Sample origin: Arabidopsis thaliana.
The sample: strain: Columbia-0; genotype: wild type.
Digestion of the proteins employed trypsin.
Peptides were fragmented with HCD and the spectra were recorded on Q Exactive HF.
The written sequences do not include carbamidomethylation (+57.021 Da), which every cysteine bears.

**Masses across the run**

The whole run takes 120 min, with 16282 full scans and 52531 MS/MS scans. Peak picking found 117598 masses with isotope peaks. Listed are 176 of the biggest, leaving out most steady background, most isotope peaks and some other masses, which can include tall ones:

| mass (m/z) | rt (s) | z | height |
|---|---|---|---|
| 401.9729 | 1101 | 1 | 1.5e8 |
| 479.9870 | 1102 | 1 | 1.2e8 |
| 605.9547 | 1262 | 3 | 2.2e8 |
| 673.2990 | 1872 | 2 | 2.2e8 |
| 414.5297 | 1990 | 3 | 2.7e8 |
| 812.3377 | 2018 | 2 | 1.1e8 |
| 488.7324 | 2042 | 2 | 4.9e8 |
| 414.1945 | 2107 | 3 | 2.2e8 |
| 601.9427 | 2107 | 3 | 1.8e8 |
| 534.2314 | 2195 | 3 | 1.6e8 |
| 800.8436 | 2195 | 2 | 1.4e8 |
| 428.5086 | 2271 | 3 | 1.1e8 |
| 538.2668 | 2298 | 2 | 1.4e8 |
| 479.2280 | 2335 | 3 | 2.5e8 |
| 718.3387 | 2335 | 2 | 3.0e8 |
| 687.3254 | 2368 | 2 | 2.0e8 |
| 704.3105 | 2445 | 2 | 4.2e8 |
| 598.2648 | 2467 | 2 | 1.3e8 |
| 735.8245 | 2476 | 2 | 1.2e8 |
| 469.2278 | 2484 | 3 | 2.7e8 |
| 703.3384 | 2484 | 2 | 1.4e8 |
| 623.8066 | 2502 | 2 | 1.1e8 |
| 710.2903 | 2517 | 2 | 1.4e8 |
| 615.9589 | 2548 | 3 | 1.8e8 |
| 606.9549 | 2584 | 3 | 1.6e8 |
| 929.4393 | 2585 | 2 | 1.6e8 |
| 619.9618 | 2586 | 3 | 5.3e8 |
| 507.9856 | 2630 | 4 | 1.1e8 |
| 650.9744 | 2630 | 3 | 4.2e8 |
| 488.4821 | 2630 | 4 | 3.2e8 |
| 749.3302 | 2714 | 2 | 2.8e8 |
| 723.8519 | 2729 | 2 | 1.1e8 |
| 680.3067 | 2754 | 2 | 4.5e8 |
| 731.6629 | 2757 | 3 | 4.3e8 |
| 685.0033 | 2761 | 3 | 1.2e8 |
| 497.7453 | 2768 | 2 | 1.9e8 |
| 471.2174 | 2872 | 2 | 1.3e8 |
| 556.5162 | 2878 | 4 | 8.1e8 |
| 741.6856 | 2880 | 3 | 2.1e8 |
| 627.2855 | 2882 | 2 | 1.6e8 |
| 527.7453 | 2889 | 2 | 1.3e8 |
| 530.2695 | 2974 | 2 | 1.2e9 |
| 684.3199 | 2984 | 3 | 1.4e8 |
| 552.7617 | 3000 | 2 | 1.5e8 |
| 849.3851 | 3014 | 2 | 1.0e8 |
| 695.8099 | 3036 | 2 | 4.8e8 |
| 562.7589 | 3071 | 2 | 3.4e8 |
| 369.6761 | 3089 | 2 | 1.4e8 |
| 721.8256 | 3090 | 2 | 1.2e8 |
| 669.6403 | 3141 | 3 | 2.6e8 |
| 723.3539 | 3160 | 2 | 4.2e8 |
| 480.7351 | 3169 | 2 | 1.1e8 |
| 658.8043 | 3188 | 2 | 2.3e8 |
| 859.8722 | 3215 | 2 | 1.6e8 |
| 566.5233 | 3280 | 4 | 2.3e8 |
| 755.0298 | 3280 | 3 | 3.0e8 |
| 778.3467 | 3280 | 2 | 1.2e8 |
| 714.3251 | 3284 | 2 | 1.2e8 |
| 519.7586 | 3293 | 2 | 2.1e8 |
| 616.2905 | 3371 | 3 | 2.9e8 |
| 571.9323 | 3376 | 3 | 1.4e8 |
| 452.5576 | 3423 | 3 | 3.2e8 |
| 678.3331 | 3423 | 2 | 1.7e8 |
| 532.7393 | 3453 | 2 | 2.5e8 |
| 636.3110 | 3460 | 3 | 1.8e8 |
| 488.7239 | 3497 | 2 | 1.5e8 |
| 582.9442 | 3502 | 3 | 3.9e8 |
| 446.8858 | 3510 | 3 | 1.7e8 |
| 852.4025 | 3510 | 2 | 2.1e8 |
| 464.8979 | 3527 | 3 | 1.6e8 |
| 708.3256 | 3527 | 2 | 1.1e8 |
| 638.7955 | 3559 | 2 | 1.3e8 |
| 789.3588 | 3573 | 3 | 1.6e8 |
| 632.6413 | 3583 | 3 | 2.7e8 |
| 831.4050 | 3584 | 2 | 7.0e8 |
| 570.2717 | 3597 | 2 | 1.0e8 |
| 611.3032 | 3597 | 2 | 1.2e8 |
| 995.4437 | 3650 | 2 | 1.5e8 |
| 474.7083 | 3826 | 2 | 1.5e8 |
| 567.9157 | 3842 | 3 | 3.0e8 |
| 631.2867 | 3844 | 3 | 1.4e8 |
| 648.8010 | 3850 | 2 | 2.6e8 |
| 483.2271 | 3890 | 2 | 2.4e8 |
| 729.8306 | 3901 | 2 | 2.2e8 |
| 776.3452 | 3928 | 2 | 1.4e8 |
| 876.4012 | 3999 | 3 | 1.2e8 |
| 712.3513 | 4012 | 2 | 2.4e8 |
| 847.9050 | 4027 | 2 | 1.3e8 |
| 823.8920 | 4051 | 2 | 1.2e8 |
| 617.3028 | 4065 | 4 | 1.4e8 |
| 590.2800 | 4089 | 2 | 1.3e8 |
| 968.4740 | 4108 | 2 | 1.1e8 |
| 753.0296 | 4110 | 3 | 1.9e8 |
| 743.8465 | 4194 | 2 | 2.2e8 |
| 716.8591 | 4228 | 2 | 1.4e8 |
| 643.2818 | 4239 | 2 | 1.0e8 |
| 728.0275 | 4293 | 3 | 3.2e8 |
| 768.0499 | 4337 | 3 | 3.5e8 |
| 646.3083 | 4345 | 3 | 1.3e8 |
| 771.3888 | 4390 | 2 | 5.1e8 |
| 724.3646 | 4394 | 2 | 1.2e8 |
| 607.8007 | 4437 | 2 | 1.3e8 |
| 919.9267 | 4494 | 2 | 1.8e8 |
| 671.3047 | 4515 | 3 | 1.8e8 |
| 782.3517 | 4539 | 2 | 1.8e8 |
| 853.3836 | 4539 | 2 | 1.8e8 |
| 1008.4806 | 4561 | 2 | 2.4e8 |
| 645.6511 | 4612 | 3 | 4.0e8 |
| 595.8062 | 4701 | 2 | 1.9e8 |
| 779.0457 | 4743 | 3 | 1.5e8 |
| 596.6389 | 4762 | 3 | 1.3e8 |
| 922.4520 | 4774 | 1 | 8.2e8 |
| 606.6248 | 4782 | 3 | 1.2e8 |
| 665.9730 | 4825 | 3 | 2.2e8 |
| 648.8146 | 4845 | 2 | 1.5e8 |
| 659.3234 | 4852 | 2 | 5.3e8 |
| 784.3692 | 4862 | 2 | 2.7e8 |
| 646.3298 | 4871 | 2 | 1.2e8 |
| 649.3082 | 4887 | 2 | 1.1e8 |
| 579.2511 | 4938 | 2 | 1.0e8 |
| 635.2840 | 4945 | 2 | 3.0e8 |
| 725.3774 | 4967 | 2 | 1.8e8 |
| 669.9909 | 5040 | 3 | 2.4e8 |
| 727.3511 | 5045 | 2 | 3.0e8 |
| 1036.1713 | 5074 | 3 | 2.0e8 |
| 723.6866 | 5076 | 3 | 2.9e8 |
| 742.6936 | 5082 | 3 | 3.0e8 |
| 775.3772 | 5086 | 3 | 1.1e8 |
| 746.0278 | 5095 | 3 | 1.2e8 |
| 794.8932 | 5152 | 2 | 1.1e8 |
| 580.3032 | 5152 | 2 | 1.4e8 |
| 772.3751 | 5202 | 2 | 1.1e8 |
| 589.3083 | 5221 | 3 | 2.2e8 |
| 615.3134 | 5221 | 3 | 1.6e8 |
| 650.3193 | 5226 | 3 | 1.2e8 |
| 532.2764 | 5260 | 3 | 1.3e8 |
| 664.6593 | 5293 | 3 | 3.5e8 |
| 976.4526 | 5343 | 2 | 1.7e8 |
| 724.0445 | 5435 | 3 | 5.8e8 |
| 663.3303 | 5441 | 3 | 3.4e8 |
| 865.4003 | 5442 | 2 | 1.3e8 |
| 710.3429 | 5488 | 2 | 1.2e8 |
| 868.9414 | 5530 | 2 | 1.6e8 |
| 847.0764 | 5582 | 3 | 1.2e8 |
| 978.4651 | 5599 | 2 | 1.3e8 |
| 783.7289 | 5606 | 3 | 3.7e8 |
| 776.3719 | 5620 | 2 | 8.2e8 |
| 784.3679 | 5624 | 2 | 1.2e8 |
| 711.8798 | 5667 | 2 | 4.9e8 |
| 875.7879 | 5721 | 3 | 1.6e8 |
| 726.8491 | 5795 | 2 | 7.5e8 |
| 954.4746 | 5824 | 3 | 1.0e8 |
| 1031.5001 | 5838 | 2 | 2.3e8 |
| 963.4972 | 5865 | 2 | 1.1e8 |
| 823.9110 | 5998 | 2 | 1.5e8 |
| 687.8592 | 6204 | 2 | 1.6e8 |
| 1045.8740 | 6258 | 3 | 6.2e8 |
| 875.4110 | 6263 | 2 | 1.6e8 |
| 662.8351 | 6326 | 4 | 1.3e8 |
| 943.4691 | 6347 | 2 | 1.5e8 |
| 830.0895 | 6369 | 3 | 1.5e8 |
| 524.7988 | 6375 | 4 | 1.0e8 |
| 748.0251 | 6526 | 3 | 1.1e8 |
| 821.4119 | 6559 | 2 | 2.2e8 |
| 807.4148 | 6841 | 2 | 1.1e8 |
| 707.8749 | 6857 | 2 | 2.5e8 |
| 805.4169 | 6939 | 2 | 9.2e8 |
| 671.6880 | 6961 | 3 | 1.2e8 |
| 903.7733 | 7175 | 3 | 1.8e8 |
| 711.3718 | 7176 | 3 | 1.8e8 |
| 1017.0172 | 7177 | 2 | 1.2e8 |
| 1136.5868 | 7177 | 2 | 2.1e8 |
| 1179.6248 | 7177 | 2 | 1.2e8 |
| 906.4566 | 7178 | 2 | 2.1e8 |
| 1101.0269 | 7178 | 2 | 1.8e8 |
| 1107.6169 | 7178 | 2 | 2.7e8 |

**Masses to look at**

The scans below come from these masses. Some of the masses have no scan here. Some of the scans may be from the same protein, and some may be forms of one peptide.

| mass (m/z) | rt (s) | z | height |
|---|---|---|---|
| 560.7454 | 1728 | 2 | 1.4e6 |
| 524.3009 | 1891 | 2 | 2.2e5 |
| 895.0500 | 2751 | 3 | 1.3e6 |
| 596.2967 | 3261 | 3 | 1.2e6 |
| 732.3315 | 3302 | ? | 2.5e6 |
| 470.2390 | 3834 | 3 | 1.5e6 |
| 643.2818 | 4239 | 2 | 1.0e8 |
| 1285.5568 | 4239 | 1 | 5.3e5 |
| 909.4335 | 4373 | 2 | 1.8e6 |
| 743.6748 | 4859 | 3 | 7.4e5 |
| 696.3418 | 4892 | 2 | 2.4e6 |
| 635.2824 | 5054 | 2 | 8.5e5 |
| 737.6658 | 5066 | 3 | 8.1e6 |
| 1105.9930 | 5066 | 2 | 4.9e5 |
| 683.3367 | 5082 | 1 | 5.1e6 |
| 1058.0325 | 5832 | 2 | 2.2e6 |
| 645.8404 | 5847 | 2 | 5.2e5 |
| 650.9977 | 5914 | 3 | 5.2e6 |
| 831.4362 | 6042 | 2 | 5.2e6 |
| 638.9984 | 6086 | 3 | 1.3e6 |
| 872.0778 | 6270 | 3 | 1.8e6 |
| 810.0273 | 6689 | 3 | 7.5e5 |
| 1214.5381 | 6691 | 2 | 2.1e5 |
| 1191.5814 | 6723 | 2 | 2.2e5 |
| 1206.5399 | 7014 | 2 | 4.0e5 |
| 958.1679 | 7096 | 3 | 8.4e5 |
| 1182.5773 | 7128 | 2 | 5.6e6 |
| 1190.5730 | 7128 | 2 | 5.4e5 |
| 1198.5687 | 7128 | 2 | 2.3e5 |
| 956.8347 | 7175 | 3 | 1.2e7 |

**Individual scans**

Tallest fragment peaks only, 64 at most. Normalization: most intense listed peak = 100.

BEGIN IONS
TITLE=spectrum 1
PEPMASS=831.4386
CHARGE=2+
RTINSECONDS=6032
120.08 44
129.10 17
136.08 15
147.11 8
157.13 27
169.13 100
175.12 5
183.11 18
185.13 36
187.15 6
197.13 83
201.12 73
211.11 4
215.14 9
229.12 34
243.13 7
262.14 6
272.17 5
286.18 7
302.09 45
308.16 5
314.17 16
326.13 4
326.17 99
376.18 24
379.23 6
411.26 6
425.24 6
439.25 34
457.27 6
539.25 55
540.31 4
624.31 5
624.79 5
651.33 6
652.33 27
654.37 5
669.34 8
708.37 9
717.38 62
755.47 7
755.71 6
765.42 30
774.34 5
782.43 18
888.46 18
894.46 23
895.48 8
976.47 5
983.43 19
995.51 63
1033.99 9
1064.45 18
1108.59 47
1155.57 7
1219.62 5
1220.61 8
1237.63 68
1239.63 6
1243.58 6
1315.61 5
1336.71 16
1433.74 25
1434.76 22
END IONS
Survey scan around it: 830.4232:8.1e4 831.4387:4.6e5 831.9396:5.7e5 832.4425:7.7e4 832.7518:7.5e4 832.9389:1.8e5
Fragment matches:
129.10	y1-H2O
136.08	Imm-Y
147.11	y1
169.13	internal-VP-CO
187.15	internal-LT-CO
197.13	internal-VP
201.12	a2
211.11	b2-H2O
215.14	internal-LT
229.12	b2
243.13	internal-EL
262.14	y2
308.16	b3-H2O
326.17	b3
376.18	y3
425.24	b4
439.25	internal-PVEL
457.27	internal-LTEL
539.25	y4
652.33	y5
669.34	internal-PVELTE
708.37	y12-H2O 2+
717.38	y12 2+
765.42	y6
894.46	y7
995.51	y8
1108.59	y9
1219.62	y10-H2O
1220.61	y10-NH3
1237.63	y10
1336.71	y11
1433.74	y12
Top hit: EVPVELTELIYNDK
Estimated confidence: 99%
Protein: tRNA ligase 1 (RNL, Q0WL81)

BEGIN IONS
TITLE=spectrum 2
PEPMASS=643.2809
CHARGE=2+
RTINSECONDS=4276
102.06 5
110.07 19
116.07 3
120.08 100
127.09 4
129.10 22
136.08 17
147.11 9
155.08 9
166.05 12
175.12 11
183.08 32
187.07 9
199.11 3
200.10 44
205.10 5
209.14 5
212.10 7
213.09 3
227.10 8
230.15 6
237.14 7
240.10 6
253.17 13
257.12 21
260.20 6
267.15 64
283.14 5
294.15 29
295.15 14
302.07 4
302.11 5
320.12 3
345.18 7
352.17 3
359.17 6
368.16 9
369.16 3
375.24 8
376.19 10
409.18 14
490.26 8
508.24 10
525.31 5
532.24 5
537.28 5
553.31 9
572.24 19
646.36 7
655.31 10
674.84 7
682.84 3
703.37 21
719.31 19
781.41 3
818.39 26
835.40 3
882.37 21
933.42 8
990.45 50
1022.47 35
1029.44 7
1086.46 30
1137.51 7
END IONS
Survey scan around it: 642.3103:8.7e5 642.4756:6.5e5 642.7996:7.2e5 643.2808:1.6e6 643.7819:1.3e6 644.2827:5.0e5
Fragment matches:
120.08	Imm-F
129.10	y1-H2O
136.08	Imm-Y
147.11	y1
183.08	b2-NH3
200.10	b2
205.10	internal-GF
230.15	y2-CH4SO
240.10	b3-NH3
257.12	b3
294.15	y2
345.18	y3-CH4SO
368.16	internal-GFY
409.18	y3
508.24	y4-CH4SO
572.24	y4
719.31	y5
882.37	y6
1022.47	y8-CH4SO
1029.44	y7
1086.46	y8
Top hit: AQGFYFYDM[Oxidation]K
Estimated confidence: 99%
Protein: Dirigent protein 6 (DIR6, Q9SUQ8) (or a close relative)

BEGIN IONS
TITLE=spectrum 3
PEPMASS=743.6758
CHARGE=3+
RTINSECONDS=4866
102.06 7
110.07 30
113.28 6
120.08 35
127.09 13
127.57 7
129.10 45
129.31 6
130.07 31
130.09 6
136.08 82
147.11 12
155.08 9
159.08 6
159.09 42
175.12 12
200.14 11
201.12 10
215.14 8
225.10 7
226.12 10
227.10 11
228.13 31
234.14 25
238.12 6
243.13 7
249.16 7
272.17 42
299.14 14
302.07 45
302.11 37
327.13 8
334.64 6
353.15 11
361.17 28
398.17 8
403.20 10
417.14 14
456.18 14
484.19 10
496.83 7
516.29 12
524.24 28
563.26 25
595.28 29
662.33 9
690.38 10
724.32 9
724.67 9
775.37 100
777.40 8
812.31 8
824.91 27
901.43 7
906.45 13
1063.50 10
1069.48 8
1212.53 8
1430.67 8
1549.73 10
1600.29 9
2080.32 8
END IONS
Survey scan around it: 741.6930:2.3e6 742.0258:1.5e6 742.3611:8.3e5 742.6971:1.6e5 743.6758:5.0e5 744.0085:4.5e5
Fragment matches:
102.06	Imm-E
120.08	Imm-F
127.09	a2
129.10	y1-H2O
130.09	y1-NH3
136.08	Imm-Y
147.11	y1
155.08	b2
234.14	y2
238.12	b3-CH4SO
302.11	b3
353.15	b4-CH4SO
417.14	b4
563.26	y5
662.33	y11 2+
775.37	y13 2+
824.91	y14 2+
906.45	y15 2+
1063.50	y9
1549.73	y13
Top hit: GPM[Oxidation]DYVPELFDEQKDDVSK at M+1
Estimated confidence: 99%
Protein: Vesicle-associated protein 4-2 (PVA42, Q8VYN2)

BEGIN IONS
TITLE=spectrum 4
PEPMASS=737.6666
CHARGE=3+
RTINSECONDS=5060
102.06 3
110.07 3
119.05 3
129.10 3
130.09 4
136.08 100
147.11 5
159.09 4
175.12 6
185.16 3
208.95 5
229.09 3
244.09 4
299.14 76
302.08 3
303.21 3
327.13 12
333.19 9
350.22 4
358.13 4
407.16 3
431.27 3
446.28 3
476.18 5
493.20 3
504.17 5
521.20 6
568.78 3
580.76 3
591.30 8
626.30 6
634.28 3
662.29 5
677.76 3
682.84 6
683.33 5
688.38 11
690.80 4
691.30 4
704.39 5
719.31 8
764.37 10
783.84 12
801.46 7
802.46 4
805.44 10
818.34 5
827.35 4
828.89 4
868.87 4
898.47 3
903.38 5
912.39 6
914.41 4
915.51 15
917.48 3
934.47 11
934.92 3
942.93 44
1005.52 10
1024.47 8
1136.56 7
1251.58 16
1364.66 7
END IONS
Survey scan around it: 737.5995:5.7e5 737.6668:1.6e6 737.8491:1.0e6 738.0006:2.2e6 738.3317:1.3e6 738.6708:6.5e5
Fragment matches:
102.06	Imm-E
136.08	Imm-Y
175.12	y1
229.09	internal-GGN
244.09	internal-NE
299.14	a2
303.21	y2
327.13	b2
407.16	internal-NEY
431.27	y3
568.78	y9 2+
591.30	y4
626.30	y10 2+
682.84	y11 2+
704.39	y5
764.37	y12 2+
805.44	y6
828.89	y13 2+
914.41	y15 2+
934.47	y7
942.93	y16 2+
1005.52	y8
1024.47	y17 2+
1136.56	y9
1251.58	y10
1364.66	y11
Top hit: YYGGNEYIDMAETLCQKR
Estimated confidence: 99%
Protein: Serine hydroxymethyltransferase 1, mitochondrial (SHM1, Q9SZJ5) (or a close relative)

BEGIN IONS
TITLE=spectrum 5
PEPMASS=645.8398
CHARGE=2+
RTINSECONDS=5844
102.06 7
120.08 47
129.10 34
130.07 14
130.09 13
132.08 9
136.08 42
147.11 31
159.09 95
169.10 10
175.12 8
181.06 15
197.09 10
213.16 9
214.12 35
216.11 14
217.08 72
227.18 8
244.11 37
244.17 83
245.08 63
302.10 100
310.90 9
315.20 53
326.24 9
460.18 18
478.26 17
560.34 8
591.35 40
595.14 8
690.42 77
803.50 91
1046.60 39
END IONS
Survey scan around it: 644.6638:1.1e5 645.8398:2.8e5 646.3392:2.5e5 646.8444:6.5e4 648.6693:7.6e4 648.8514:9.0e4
Fragment matches:
102.06	Imm-E
129.10	y1-H2O
130.09	y1-NH3
136.08	Imm-Y
147.11	y1
159.09	Imm-W
169.10	internal-AP
213.16	internal-LV
216.11	internal-GW-CO
217.08	a2
244.11	internal-GW
244.17	y2
245.08	b2
302.10	b3
315.20	y3
326.24	internal-LVL
478.26	y4
591.35	y5
690.42	y6
803.50	y7
1046.60	y9
Top hit: DEGWLVLYAPK
Estimated confidence: 99%
Protein: Small ribosomal subunit protein mS29 (At1g16870, A0A654EAI6)

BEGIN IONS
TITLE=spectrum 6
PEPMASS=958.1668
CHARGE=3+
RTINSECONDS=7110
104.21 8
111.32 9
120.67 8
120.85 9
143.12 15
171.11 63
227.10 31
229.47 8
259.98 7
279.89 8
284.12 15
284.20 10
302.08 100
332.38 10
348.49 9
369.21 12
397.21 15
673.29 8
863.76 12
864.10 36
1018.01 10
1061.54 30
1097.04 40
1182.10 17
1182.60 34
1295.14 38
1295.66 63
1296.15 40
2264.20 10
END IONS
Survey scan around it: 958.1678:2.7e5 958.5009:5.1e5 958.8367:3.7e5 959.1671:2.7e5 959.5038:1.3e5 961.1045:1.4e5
Fragment matches:
143.12	a2
171.11	b2
284.12	internal-PEG
284.20	b3
397.21	internal-LPEG
1018.01	y17 2+
1061.54	y18 2+
1097.04	y19 2+
1182.10	y21 2+
1182.60	y21 2+ iso1
1295.14	y23 2+
Top hit: AVLPEGLASGIEDEFNESW[Trp->Kynurenin]RPALLVR
Estimated confidence: 30%
Competing matches: none of these (70%)
Protein: Small ribosomal subunit protein mS29 (At1g16870, A0A654EAI6), if the peptide is right

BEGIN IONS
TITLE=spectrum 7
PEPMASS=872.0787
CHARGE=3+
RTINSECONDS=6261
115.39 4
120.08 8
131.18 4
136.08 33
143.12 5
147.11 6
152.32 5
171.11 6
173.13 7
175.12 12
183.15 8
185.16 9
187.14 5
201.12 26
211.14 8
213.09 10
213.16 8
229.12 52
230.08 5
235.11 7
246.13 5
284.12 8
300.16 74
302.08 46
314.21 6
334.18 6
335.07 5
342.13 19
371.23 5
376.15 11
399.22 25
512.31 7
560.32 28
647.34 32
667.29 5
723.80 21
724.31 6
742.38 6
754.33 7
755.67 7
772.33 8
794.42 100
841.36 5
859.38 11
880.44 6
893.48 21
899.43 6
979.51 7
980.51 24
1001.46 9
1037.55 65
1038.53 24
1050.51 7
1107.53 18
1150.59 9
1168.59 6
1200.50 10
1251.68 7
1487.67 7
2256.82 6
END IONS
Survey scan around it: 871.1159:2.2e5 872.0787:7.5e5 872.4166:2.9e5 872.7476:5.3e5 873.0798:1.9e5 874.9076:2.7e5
Fragment matches:
120.08	Imm-F
136.08	Imm-Y
143.12	internal-GL-CO
171.11	internal-GL
175.12	y1
213.09	internal-PD
235.11	internal-FS
342.13	internal-PDE
560.32	y6
647.34	y7
723.80	b13-H2O 2+
754.33	b7-H2O
772.33	b7
794.42	y8
841.36	b8-H2O
859.38	b8
893.48	y9
980.51	y10
1037.55	y11
1168.59	y23-H2O 2+
1200.50	b11
1251.68	y13
Top hit: EMHGLGFSPDEYTLGSVFSGSAGLR
Estimated confidence: 90%
Protein: Pentatricopeptide repeat-containing protein At2g41080 (PCMP-H29, Q8S9M4)
Likely also present: DLAVLVNDQGVMIDDIGTHIDNSR (3+), giving b2 229.12, b3 300.16, b4 399.22, b5 512.31, y8 899.43

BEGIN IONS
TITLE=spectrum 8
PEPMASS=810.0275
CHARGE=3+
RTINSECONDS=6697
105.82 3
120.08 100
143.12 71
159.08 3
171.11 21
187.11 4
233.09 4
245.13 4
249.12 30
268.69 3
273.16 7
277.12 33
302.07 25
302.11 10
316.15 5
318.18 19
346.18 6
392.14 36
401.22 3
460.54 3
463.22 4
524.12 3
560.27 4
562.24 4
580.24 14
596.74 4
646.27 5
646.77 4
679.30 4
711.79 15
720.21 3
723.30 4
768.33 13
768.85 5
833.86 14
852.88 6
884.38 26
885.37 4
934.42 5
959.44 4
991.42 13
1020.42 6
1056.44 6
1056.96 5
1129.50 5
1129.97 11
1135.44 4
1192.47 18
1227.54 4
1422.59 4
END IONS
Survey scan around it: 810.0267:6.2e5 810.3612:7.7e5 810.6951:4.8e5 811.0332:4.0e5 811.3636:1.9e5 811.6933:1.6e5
Fragment matches:
120.08	Imm-F
143.12	a2
159.08	internal-GT
171.11	b2
233.09	internal-TM
245.13	internal-MI
249.12	internal-FE-CO
277.12	internal-FE
316.15	internal-DVT
318.18	b3
346.18	internal-TMI
392.14	internal-FED
401.22	internal-IMVG
562.24	b5
580.24	y5
596.74	y11 2+
646.27	y12 2+
679.30	y6
711.79	y13 2+
768.33	y14 2+
833.86	y15 2+
884.38	y16 2+
991.42	y18 2+
1020.42	y9
1135.44	y10
1192.47	y11
1227.54	y12-CH4SO
1422.59	y13
Top hit: GIFEDVTMIMVGDHGM[Oxidation]VGTCDK
Estimated confidence: 99%
Protein: Alkaline-phosphatase-like family protein (At4g29680, Q9SU83)

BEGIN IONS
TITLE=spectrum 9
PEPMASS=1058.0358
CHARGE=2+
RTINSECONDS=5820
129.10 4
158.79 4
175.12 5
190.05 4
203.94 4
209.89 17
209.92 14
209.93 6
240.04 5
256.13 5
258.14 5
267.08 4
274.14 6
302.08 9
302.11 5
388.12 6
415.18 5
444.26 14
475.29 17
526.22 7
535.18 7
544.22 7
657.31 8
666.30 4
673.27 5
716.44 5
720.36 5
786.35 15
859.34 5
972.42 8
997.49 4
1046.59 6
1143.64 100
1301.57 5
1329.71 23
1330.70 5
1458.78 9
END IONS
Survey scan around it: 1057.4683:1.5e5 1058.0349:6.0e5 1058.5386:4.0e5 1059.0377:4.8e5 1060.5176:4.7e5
Fragment matches:
129.10	y1-H2O
256.13	internal-SSV-H2O
258.14	y2-NH3
274.14	internal-SSV
415.18	internal-AIDD
475.29	y4
526.22	b5-H2O
544.22	b5
657.31	b6
716.44	y6
786.35	b7
972.42	b8
1046.59	y10
1143.64	y11
1329.71	y12
1458.78	y13
Top hit: EAIDDLEWPGSSVQISLQK
Estimated confidence: 90%
Protein: At4g17760 (DL4915W, Q8L7G8)

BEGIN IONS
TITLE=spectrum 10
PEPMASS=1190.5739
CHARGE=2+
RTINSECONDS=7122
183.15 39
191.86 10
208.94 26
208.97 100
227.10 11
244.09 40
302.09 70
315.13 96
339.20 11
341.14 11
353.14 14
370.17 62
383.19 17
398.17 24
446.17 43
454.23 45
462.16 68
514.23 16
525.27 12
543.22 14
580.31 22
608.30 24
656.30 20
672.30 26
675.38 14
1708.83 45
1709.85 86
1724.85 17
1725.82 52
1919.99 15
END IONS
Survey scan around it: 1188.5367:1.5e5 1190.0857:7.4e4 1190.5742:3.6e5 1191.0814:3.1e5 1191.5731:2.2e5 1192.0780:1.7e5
Fragment matches:
244.09	b3
315.13	b4
398.17	b5-CH4SO
462.16	b5
608.30	b7-CH4SO
672.30	b7
675.38	y6
1708.83	y15
1709.85	y15 iso1
Top hit: GADAM[Oxidation]PIPEDSTLYDLVQMGIK
Estimated confidence: 50%
Competing matches: GADAMPIPEDSTLYDLVQM[Oxidation]GIK (10%); none of these (40%)
Protein: Small ribosomal subunit protein mS29 (At1g16870, A0A654EAI6), if the peptide is right

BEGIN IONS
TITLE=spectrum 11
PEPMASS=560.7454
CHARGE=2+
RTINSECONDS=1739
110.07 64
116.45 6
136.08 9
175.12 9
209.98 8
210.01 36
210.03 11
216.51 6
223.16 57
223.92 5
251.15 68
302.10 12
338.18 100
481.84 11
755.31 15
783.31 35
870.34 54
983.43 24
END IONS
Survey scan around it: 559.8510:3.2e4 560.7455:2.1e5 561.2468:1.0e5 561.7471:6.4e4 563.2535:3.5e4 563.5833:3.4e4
Fragment matches:
110.07	Imm-H
136.08	Imm-Y
175.12	y1
223.16	a2
251.15	b2
338.18	y2
755.31	y6
783.31	b7
870.34	y7
983.43	y8
Top hit: HLDCAADYR
Estimated confidence: 99%
Protein: Putative NADPH dependent mannose 6-phosphate reductase (Q8LBG6)

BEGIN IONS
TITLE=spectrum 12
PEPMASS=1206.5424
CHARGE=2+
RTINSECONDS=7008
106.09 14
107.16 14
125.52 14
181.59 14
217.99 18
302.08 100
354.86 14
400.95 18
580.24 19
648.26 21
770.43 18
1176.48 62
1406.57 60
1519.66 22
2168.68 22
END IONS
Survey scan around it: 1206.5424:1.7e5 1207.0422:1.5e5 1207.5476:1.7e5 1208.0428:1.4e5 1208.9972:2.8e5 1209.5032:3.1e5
Relative to scan 8, this peptide measures about 15.99 Da lighter. Shared peaks include scan 8's y5. Shifted by that mass: scan 8's y11 to 1176.48, y13 to 1406.57.
Fragment matches:
580.24	y5
1176.48	y11
1406.57	y13
1519.66	y14
Top hit: GIFEDVTMIMVGDHGMVGTCDK
Estimated confidence: 60%
Competing matches: none of these (40%)
Protein: Alkaline-phosphatase-like family protein (At4g29680, Q9SU83), if the peptide is right

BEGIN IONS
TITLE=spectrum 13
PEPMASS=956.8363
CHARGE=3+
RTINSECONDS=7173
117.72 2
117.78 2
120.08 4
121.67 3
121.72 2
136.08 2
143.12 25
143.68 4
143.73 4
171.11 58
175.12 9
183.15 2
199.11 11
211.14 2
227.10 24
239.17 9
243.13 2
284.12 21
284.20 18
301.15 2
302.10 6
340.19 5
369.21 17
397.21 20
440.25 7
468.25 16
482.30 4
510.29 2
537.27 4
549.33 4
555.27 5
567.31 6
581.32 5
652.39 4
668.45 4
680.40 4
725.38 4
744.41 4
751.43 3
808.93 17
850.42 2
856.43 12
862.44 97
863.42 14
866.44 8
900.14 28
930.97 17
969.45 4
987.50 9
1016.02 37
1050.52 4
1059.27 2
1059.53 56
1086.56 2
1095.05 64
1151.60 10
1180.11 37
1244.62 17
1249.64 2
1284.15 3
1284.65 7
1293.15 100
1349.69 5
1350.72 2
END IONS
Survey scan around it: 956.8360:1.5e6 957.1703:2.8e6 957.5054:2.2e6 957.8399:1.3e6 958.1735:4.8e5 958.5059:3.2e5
Fragment matches:
120.08	Imm-F
143.12	a2
171.11	b2
175.12	y1
183.15	internal-LP-CO
199.11	internal-PE-CO
211.14	internal-LP
227.10	internal-PE
243.13	internal-IE
284.12	internal-PEG
284.20	b3
340.19	internal-LPE
397.21	internal-LPEG
468.25	internal-PEGLA
482.30	a5
510.29	b5
549.33	y9 2+
555.27	internal-PEGLAS
567.31	b6
668.45	y6
680.40	b7
744.41	y12 2+
751.43	b8
808.93	y13 2+
862.44	y23 3+
866.44	y14 2+
930.97	y15 2+
987.50	y16 2+
1016.02	y17 2+
1050.52	y18-H2O 2+
1059.53	y18 2+
1095.05	y19 2+
1151.60	y20 2+
1180.11	y21 2+
1244.62	y22 2+
1284.15	y23-H2O 2+
1284.65	y23-NH3 2+
1293.15	y23 2+
1349.69	y24 2+
Top hit: AVLPEGLASGIEDEFNESWRPALLVR
Estimated confidence: 99%
Protein: Small ribosomal subunit protein mS29 (At1g16870, A0A654EAI6)

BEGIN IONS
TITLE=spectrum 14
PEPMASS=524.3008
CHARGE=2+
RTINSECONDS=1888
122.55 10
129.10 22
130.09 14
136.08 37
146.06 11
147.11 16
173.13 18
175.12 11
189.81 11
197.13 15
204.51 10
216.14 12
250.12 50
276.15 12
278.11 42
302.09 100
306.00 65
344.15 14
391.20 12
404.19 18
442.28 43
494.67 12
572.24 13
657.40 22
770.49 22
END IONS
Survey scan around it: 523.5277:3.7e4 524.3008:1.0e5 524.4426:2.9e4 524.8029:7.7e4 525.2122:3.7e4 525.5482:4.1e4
Fragment matches:
136.08	Imm-Y
175.12	y1
250.12	a2
278.11	b2
391.20	b3
442.28	y4
657.40	y6
770.49	y7
Top hit: NYLSKPVAR
Estimated confidence: 98%
Protein: Dirigent protein 6 (DIR6, Q9SUQ8) (or a close relative)

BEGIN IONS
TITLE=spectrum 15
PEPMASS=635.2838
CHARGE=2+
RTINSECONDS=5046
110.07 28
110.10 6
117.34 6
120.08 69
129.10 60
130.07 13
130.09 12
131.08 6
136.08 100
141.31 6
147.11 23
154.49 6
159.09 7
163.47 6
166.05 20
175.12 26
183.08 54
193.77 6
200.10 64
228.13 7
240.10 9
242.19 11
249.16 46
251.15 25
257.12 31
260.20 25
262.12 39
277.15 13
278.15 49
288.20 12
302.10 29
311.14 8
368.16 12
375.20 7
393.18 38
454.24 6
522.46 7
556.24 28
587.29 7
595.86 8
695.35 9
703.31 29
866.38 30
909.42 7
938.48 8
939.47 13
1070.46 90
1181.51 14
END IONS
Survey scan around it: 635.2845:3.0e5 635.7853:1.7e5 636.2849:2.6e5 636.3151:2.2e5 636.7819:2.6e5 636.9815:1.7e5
Against scan 2, this peptide measures about 15.99 Da lighter. The peaks in common include scan 2's b2, b3 and y1. Moved by the same mass: scan 2's y2 to 278.15, y3 to 393.18, y4 to 556.24, y5 to 703.31, y6 to 866.38.
Fragment matches:
120.08	Imm-F
129.10	y1-H2O
130.09	y1-NH3
136.08	Imm-Y
147.11	y1
183.08	b2-NH3
200.10	b2
240.10	b3-NH3
257.12	b3
278.15	y2
311.14	internal-FY
368.16	internal-GFY
393.18	y3
556.24	y4
703.31	y5
866.38	y6
1070.46	y8
Top hit: AQGFYFYDMK
Estimated confidence: 99%
Protein: Dirigent protein 6 (DIR6, Q9SUQ8) (or a close relative)

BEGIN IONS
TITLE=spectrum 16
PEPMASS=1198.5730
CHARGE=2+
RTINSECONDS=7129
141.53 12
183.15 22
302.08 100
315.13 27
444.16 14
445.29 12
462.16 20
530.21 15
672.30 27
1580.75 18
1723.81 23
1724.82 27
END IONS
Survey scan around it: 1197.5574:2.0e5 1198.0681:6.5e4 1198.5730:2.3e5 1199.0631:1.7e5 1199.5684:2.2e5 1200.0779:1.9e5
Fragment matches:
315.13	b4
444.16	b5-H2O
462.16	b5
530.21	internal-PEDST
672.30	b7
1724.82	y15
Top hit: GADAM[Oxidation]PIPEDSTLYDLVQM[Oxidation]GIK
Estimated confidence: 60%
Competing matches: none of these (40%)
Protein: Small ribosomal subunit protein mS29 (At1g16870, A0A654EAI6), if the peptide is right

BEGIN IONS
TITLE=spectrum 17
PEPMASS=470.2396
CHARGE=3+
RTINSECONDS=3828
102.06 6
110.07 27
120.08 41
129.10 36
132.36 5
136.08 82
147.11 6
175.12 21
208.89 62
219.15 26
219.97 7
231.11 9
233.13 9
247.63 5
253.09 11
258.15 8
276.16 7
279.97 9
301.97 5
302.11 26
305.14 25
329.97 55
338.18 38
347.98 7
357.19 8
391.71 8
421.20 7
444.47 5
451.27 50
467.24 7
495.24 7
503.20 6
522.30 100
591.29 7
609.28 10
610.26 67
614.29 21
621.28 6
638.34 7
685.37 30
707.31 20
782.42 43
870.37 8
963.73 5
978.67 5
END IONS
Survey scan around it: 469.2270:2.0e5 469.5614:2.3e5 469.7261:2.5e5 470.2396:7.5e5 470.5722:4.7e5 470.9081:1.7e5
Fragment matches:
110.07	Imm-H
120.08	Imm-F
136.08	Imm-Y
175.12	y1
247.63	b4-H2O 2+
253.09	internal-HD
305.14	b5-H2O 2+
338.18	y2
357.19	b3-H2O
391.71	y6 2+
451.27	y3
495.24	b4-NH3
522.30	y4
609.28	b5-H2O
610.26	b5-NH3
685.37	y5
707.31	b6-NH3
782.42	y6
Top hit: QFVHDPYALYR
Estimated confidence: 99%
Protein: Alpha-1,3-mannosyl-glycoprotein 2-beta-N-acetylglucosaminyltransferase (GNTI, Q9XGM8)

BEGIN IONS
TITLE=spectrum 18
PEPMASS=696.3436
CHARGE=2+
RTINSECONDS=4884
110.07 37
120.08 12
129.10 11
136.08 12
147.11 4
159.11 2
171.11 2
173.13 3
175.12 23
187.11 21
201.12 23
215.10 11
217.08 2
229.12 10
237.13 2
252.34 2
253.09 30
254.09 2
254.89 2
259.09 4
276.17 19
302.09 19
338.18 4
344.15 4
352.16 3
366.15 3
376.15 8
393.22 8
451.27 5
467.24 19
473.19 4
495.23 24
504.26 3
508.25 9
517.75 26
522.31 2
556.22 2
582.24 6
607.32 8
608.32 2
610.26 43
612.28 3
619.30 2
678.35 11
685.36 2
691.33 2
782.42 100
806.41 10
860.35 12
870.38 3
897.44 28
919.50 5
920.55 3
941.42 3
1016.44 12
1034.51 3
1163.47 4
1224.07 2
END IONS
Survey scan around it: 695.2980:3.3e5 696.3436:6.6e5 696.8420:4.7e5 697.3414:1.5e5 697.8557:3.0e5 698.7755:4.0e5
Against scan 17, this peptide measures about 17.02 Da lighter. Shared peaks include scan 17's y1, y2, y3, y4, y5 and y6.
Fragment matches:
110.07	Imm-H
120.08	Imm-F
136.08	Imm-Y
175.12	y1
237.13	internal-VH
253.09	internal-HD
338.18	y2
352.16	internal-VHD
451.27	y3
467.24	a4
495.23	b4
517.75	y8 2+
522.31	y4
610.26	b5
685.36	y5
782.42	y6
870.38	b7
897.44	y7
941.42	b8
1034.51	y8
Top hit: [Gln->pyro-Glu]-QFVHDPYALYR
Estimated confidence: 99%
Protein: Alpha-1,3-mannosyl-glycoprotein 2-beta-N-acetylglucosaminyltransferase (GNTI, Q9XGM8)

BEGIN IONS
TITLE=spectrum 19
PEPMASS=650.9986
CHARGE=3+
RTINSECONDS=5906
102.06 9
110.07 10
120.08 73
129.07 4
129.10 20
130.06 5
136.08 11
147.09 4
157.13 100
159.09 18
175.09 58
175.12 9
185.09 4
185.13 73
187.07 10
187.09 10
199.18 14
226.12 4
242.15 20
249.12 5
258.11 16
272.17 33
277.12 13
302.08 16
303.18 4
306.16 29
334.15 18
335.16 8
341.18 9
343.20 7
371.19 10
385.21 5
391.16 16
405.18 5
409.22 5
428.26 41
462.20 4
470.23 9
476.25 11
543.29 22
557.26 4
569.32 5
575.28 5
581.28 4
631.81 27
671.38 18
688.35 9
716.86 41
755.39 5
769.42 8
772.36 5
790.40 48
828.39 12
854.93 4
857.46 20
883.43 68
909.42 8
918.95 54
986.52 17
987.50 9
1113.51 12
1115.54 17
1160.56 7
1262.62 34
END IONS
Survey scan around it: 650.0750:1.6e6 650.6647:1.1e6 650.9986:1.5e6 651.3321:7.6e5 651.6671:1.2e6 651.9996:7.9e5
Fragment matches:
102.06	Imm-E
120.08	Imm-F
129.07	internal-AG
157.13	a2
159.09	Imm-W
175.12	y1
185.13	b2
187.07	internal-GE
242.15	b3
249.12	internal-EF-CO
258.11	internal-AGE
272.17	y2
277.12	internal-EF
343.20	a4
371.19	b4
391.16	internal-GEFG
405.18	internal-AGEF
428.26	y4
543.29	y5
575.28	b6
631.81	y10 2+
671.38	y6
716.86	y12 2+
790.40	y13 2+
854.93	y14 2+
857.46	y7
883.43	y15 2+
918.95	y16 2+
1115.54	y9
1262.62	y10
Top hit: IAGEFGIFEEWKDGVPR at M+1
Estimated confidence: 99%
Protein: Alpha-1,3-mannosyl-glycoprotein 2-beta-N-acetylglucosaminyltransferase (GNTI, Q9XGM8)

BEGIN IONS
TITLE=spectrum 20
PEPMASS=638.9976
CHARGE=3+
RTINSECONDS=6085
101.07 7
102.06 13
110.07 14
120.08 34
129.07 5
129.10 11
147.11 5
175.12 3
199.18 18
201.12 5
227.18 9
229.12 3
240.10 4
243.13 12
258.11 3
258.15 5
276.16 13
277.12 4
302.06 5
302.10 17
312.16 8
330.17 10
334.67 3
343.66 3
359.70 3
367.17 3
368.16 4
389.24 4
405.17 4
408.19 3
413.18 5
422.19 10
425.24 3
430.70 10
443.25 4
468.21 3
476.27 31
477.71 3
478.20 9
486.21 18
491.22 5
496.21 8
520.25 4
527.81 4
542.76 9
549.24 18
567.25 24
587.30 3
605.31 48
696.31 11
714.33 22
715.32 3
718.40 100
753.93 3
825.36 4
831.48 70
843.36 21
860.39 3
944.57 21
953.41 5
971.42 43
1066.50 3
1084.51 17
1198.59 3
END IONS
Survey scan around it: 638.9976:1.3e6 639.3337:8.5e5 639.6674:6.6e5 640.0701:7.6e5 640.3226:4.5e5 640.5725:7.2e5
Fragment matches:
101.07	Imm-Q
102.06	a1
110.07	Imm-H
120.08	Imm-F
129.10	y1-H2O
147.11	y1
199.18	internal-LL-CO
201.12	internal-SL
227.18	internal-LL
240.10	b4-NH3 2+
243.13	internal-IE
258.11	internal-EQ
258.15	y2-H2O
276.16	y2
277.12	internal-FE
312.16	internal-IES-H2O
330.17	internal-IES
359.70	y6 2+
368.16	b3
389.24	y3
405.17	internal-FEQ
413.18	b7-H2O 2+
422.19	b7 2+
443.25	internal-LIES
476.27	y4
478.20	b4-H2O
486.21	b8 2+
496.21	b4
527.81	y9-H2O 2+
542.76	b9 2+
549.24	b5-H2O
567.25	b5
587.30	y5-H2O
605.31	y5
696.31	b6-H2O
718.40	y6
825.36	b7-H2O
831.48	y7
843.36	b7
944.57	y8
953.41	b8-H2O
971.42	b8
1066.50	b9-H2O
1084.51	b9
Top hit: ETHQAFEQLLIESLEK
Estimated confidence: 99%
Protein: Potassium transporter 7 (POT7, Q9FY75)

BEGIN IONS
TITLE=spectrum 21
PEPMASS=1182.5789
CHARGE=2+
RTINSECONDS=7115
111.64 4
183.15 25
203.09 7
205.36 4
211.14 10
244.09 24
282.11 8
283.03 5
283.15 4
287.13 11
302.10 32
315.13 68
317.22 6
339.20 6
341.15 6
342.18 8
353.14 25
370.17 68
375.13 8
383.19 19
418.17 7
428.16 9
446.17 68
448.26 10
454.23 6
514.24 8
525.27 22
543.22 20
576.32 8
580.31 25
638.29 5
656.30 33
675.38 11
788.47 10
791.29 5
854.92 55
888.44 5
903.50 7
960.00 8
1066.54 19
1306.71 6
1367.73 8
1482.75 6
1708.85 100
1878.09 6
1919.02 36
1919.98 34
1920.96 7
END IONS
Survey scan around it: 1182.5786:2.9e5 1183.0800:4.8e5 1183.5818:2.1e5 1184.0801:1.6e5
Fragment matches:
183.15	internal-PI-CO
203.09	internal-AM
211.14	internal-PI
244.09	b3
287.13	a4
315.13	b4
317.22	y3
342.18	internal-MPI
418.17	a5
428.16	b5-H2O
446.17	b5
448.26	y4
543.22	b6
576.32	y5
638.29	b7-H2O
656.30	b7
675.38	y6
788.47	y7
854.92	y15 2+
903.50	y8
960.00	y17 2+
1066.54	y9
1367.73	y12
1482.75	y13
1708.85	y15
1919.02	y17
Top hit: GADAMPIPEDSTLYDLVQMGIK
Estimated confidence: 99%
Protein: Small ribosomal subunit protein mS29 (At1g16870, A0A654EAI6)

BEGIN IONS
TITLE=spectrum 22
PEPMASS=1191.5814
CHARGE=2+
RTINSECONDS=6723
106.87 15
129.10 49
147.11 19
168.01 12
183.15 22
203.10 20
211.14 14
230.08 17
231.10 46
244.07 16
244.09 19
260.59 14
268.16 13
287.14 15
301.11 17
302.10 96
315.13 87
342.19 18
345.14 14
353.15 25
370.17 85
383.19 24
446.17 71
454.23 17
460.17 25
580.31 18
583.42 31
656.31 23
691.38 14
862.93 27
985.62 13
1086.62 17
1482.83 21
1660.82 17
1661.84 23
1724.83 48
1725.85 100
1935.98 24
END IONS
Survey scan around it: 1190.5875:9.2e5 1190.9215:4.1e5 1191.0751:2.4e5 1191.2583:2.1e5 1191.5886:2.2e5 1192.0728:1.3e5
Fragment matches:
129.10	y1-H2O
147.11	y1
244.09	b3
287.14	a4
315.13	b4
342.19	internal-MPI
446.17	b5
656.31	b7
691.38	y6
862.93	y15 2+
1724.83	y15
Top hit: GADAMPIPEDSTLYDLVQM[Oxidation]GIK at M+2
Estimated confidence: 90%
Protein: Small ribosomal subunit protein mS29 (At1g16870, A0A654EAI6)

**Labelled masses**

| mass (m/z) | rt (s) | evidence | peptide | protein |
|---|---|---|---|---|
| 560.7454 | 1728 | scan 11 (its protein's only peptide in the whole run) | HLDCAADYR | Putative NADPH dependent mannose 6-phosphate reductase (Q8LBG6) (rests on one peptide) |
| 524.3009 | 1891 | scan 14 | NYLSKPVAR | DIR6 (or a close relative) |
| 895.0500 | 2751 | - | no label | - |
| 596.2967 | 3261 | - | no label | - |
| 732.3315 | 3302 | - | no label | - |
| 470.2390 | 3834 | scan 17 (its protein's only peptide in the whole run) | QFVHDPYALYR | GNTI (rests on one peptide) |
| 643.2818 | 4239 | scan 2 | AQGFYFYDM[Oxidation]K | DIR6 (or a close relative) |
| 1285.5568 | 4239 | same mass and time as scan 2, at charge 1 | AQGFYFYDM[Oxidation]K | DIR6 (or a close relative) |
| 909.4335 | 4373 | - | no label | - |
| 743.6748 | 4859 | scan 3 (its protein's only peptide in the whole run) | GPM[Oxidation]DYVPELFDEQKDDVSK at M+1 | PVA42 (rests on one peptide) |
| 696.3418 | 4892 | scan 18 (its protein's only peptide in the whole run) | [Gln->pyro-Glu]-QFVHDPYALYR | GNTI (rests on one peptide) |
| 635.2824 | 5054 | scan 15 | AQGFYFYDMK | DIR6 (or a close relative) |
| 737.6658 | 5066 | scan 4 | YYGGNEYIDMAETLCQKR | SHM1 (or a close relative) |
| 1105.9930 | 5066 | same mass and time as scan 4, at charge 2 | YYGGNEYIDMAETLCQKR | SHM1 (or a close relative) |
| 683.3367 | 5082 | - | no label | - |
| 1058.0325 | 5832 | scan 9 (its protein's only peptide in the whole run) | EAIDDLEWPGSSVQISLQK | At4g17760 (Q8L7G8) (rests on one peptide) |
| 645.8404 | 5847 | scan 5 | DEGWLVLYAPK | Small ribosomal subunit protein mS29 (A0A654EAI6) |
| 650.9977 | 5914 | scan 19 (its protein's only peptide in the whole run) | IAGEFGIFEEWKDGVPR at M+1 | GNTI (rests on one peptide) |
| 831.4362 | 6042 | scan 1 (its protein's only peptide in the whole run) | EVPVELTELIYNDK | RNL (rests on one peptide) |
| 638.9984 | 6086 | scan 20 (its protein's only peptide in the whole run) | ETHQAFEQLLIESLEK | POT7 (rests on one peptide) |
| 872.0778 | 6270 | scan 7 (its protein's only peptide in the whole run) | EMHGLGFSPDEYTLGSVFSGSAGLR | PCMP-H29 (rests on one peptide) |
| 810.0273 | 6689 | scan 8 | GIFEDVTMIMVGDHGM[Oxidation]VGTCDK | Alkaline-phosphatase-like family protein (Q9SU83) |
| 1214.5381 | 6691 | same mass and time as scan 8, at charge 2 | GIFEDVTMIMVGDHGM[Oxidation]VGTCDK | Alkaline-phosphatase-like family protein (Q9SU83) |
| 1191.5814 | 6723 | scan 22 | GADAMPIPEDSTLYDLVQM[Oxidation]GIK at M+2 | Small ribosomal subunit protein mS29 (A0A654EAI6) |
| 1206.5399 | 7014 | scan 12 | GIFEDVTMIMVGDHGMVGTCDK (uncertain) | Alkaline-phosphatase-like family protein (Q9SU83), if the peptide is right |
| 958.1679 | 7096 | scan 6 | AVLPEGLASGIEDEFNESW[Trp->Kynurenin]RPALLVR (only a guess) | Small ribosomal subunit protein mS29 (A0A654EAI6), if the peptide is right |
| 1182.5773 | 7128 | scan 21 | GADAMPIPEDSTLYDLVQMGIK | Small ribosomal subunit protein mS29 (A0A654EAI6) |
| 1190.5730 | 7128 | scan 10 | GADAM[Oxidation]PIPEDSTLYDLVQMGIK (uncertain) | Small ribosomal subunit protein mS29 (A0A654EAI6), if the peptide is right |
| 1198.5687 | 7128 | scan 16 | GADAM[Oxidation]PIPEDSTLYDLVQM[Oxidation]GIK (uncertain) | Small ribosomal subunit protein mS29 (A0A654EAI6), if the peptide is right |
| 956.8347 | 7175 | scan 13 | AVLPEGLASGIEDEFNESWRPALLVR | Small ribosomal subunit protein mS29 (A0A654EAI6) |

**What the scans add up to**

- Scans 2, 14 and 15: 2 peptides of Dirigent protein 6 (DIR6, Q9SUQ8). These scans cover residues 91-109 of its 187 residues. Each could also come from a close relative.
- Scans 5, 13, 21 and 22: 3 peptides of Small ribosomal subunit protein mS29 (At1g16870, A0A654EAI6). These scans cover residues 152-177, 232-242 and 306-327 of its 480 residues. Scans 6, 10 and 16 may belong here too.
- Scans 17, 18 and 19: 2 peptides of Alpha-1,3-mannosyl-glycoprotein 2-beta-N-acetylglucosaminyltransferase (GNTI, Q9XGM8). These scans cover residues 248-258 and 395-411 of its 444 residues.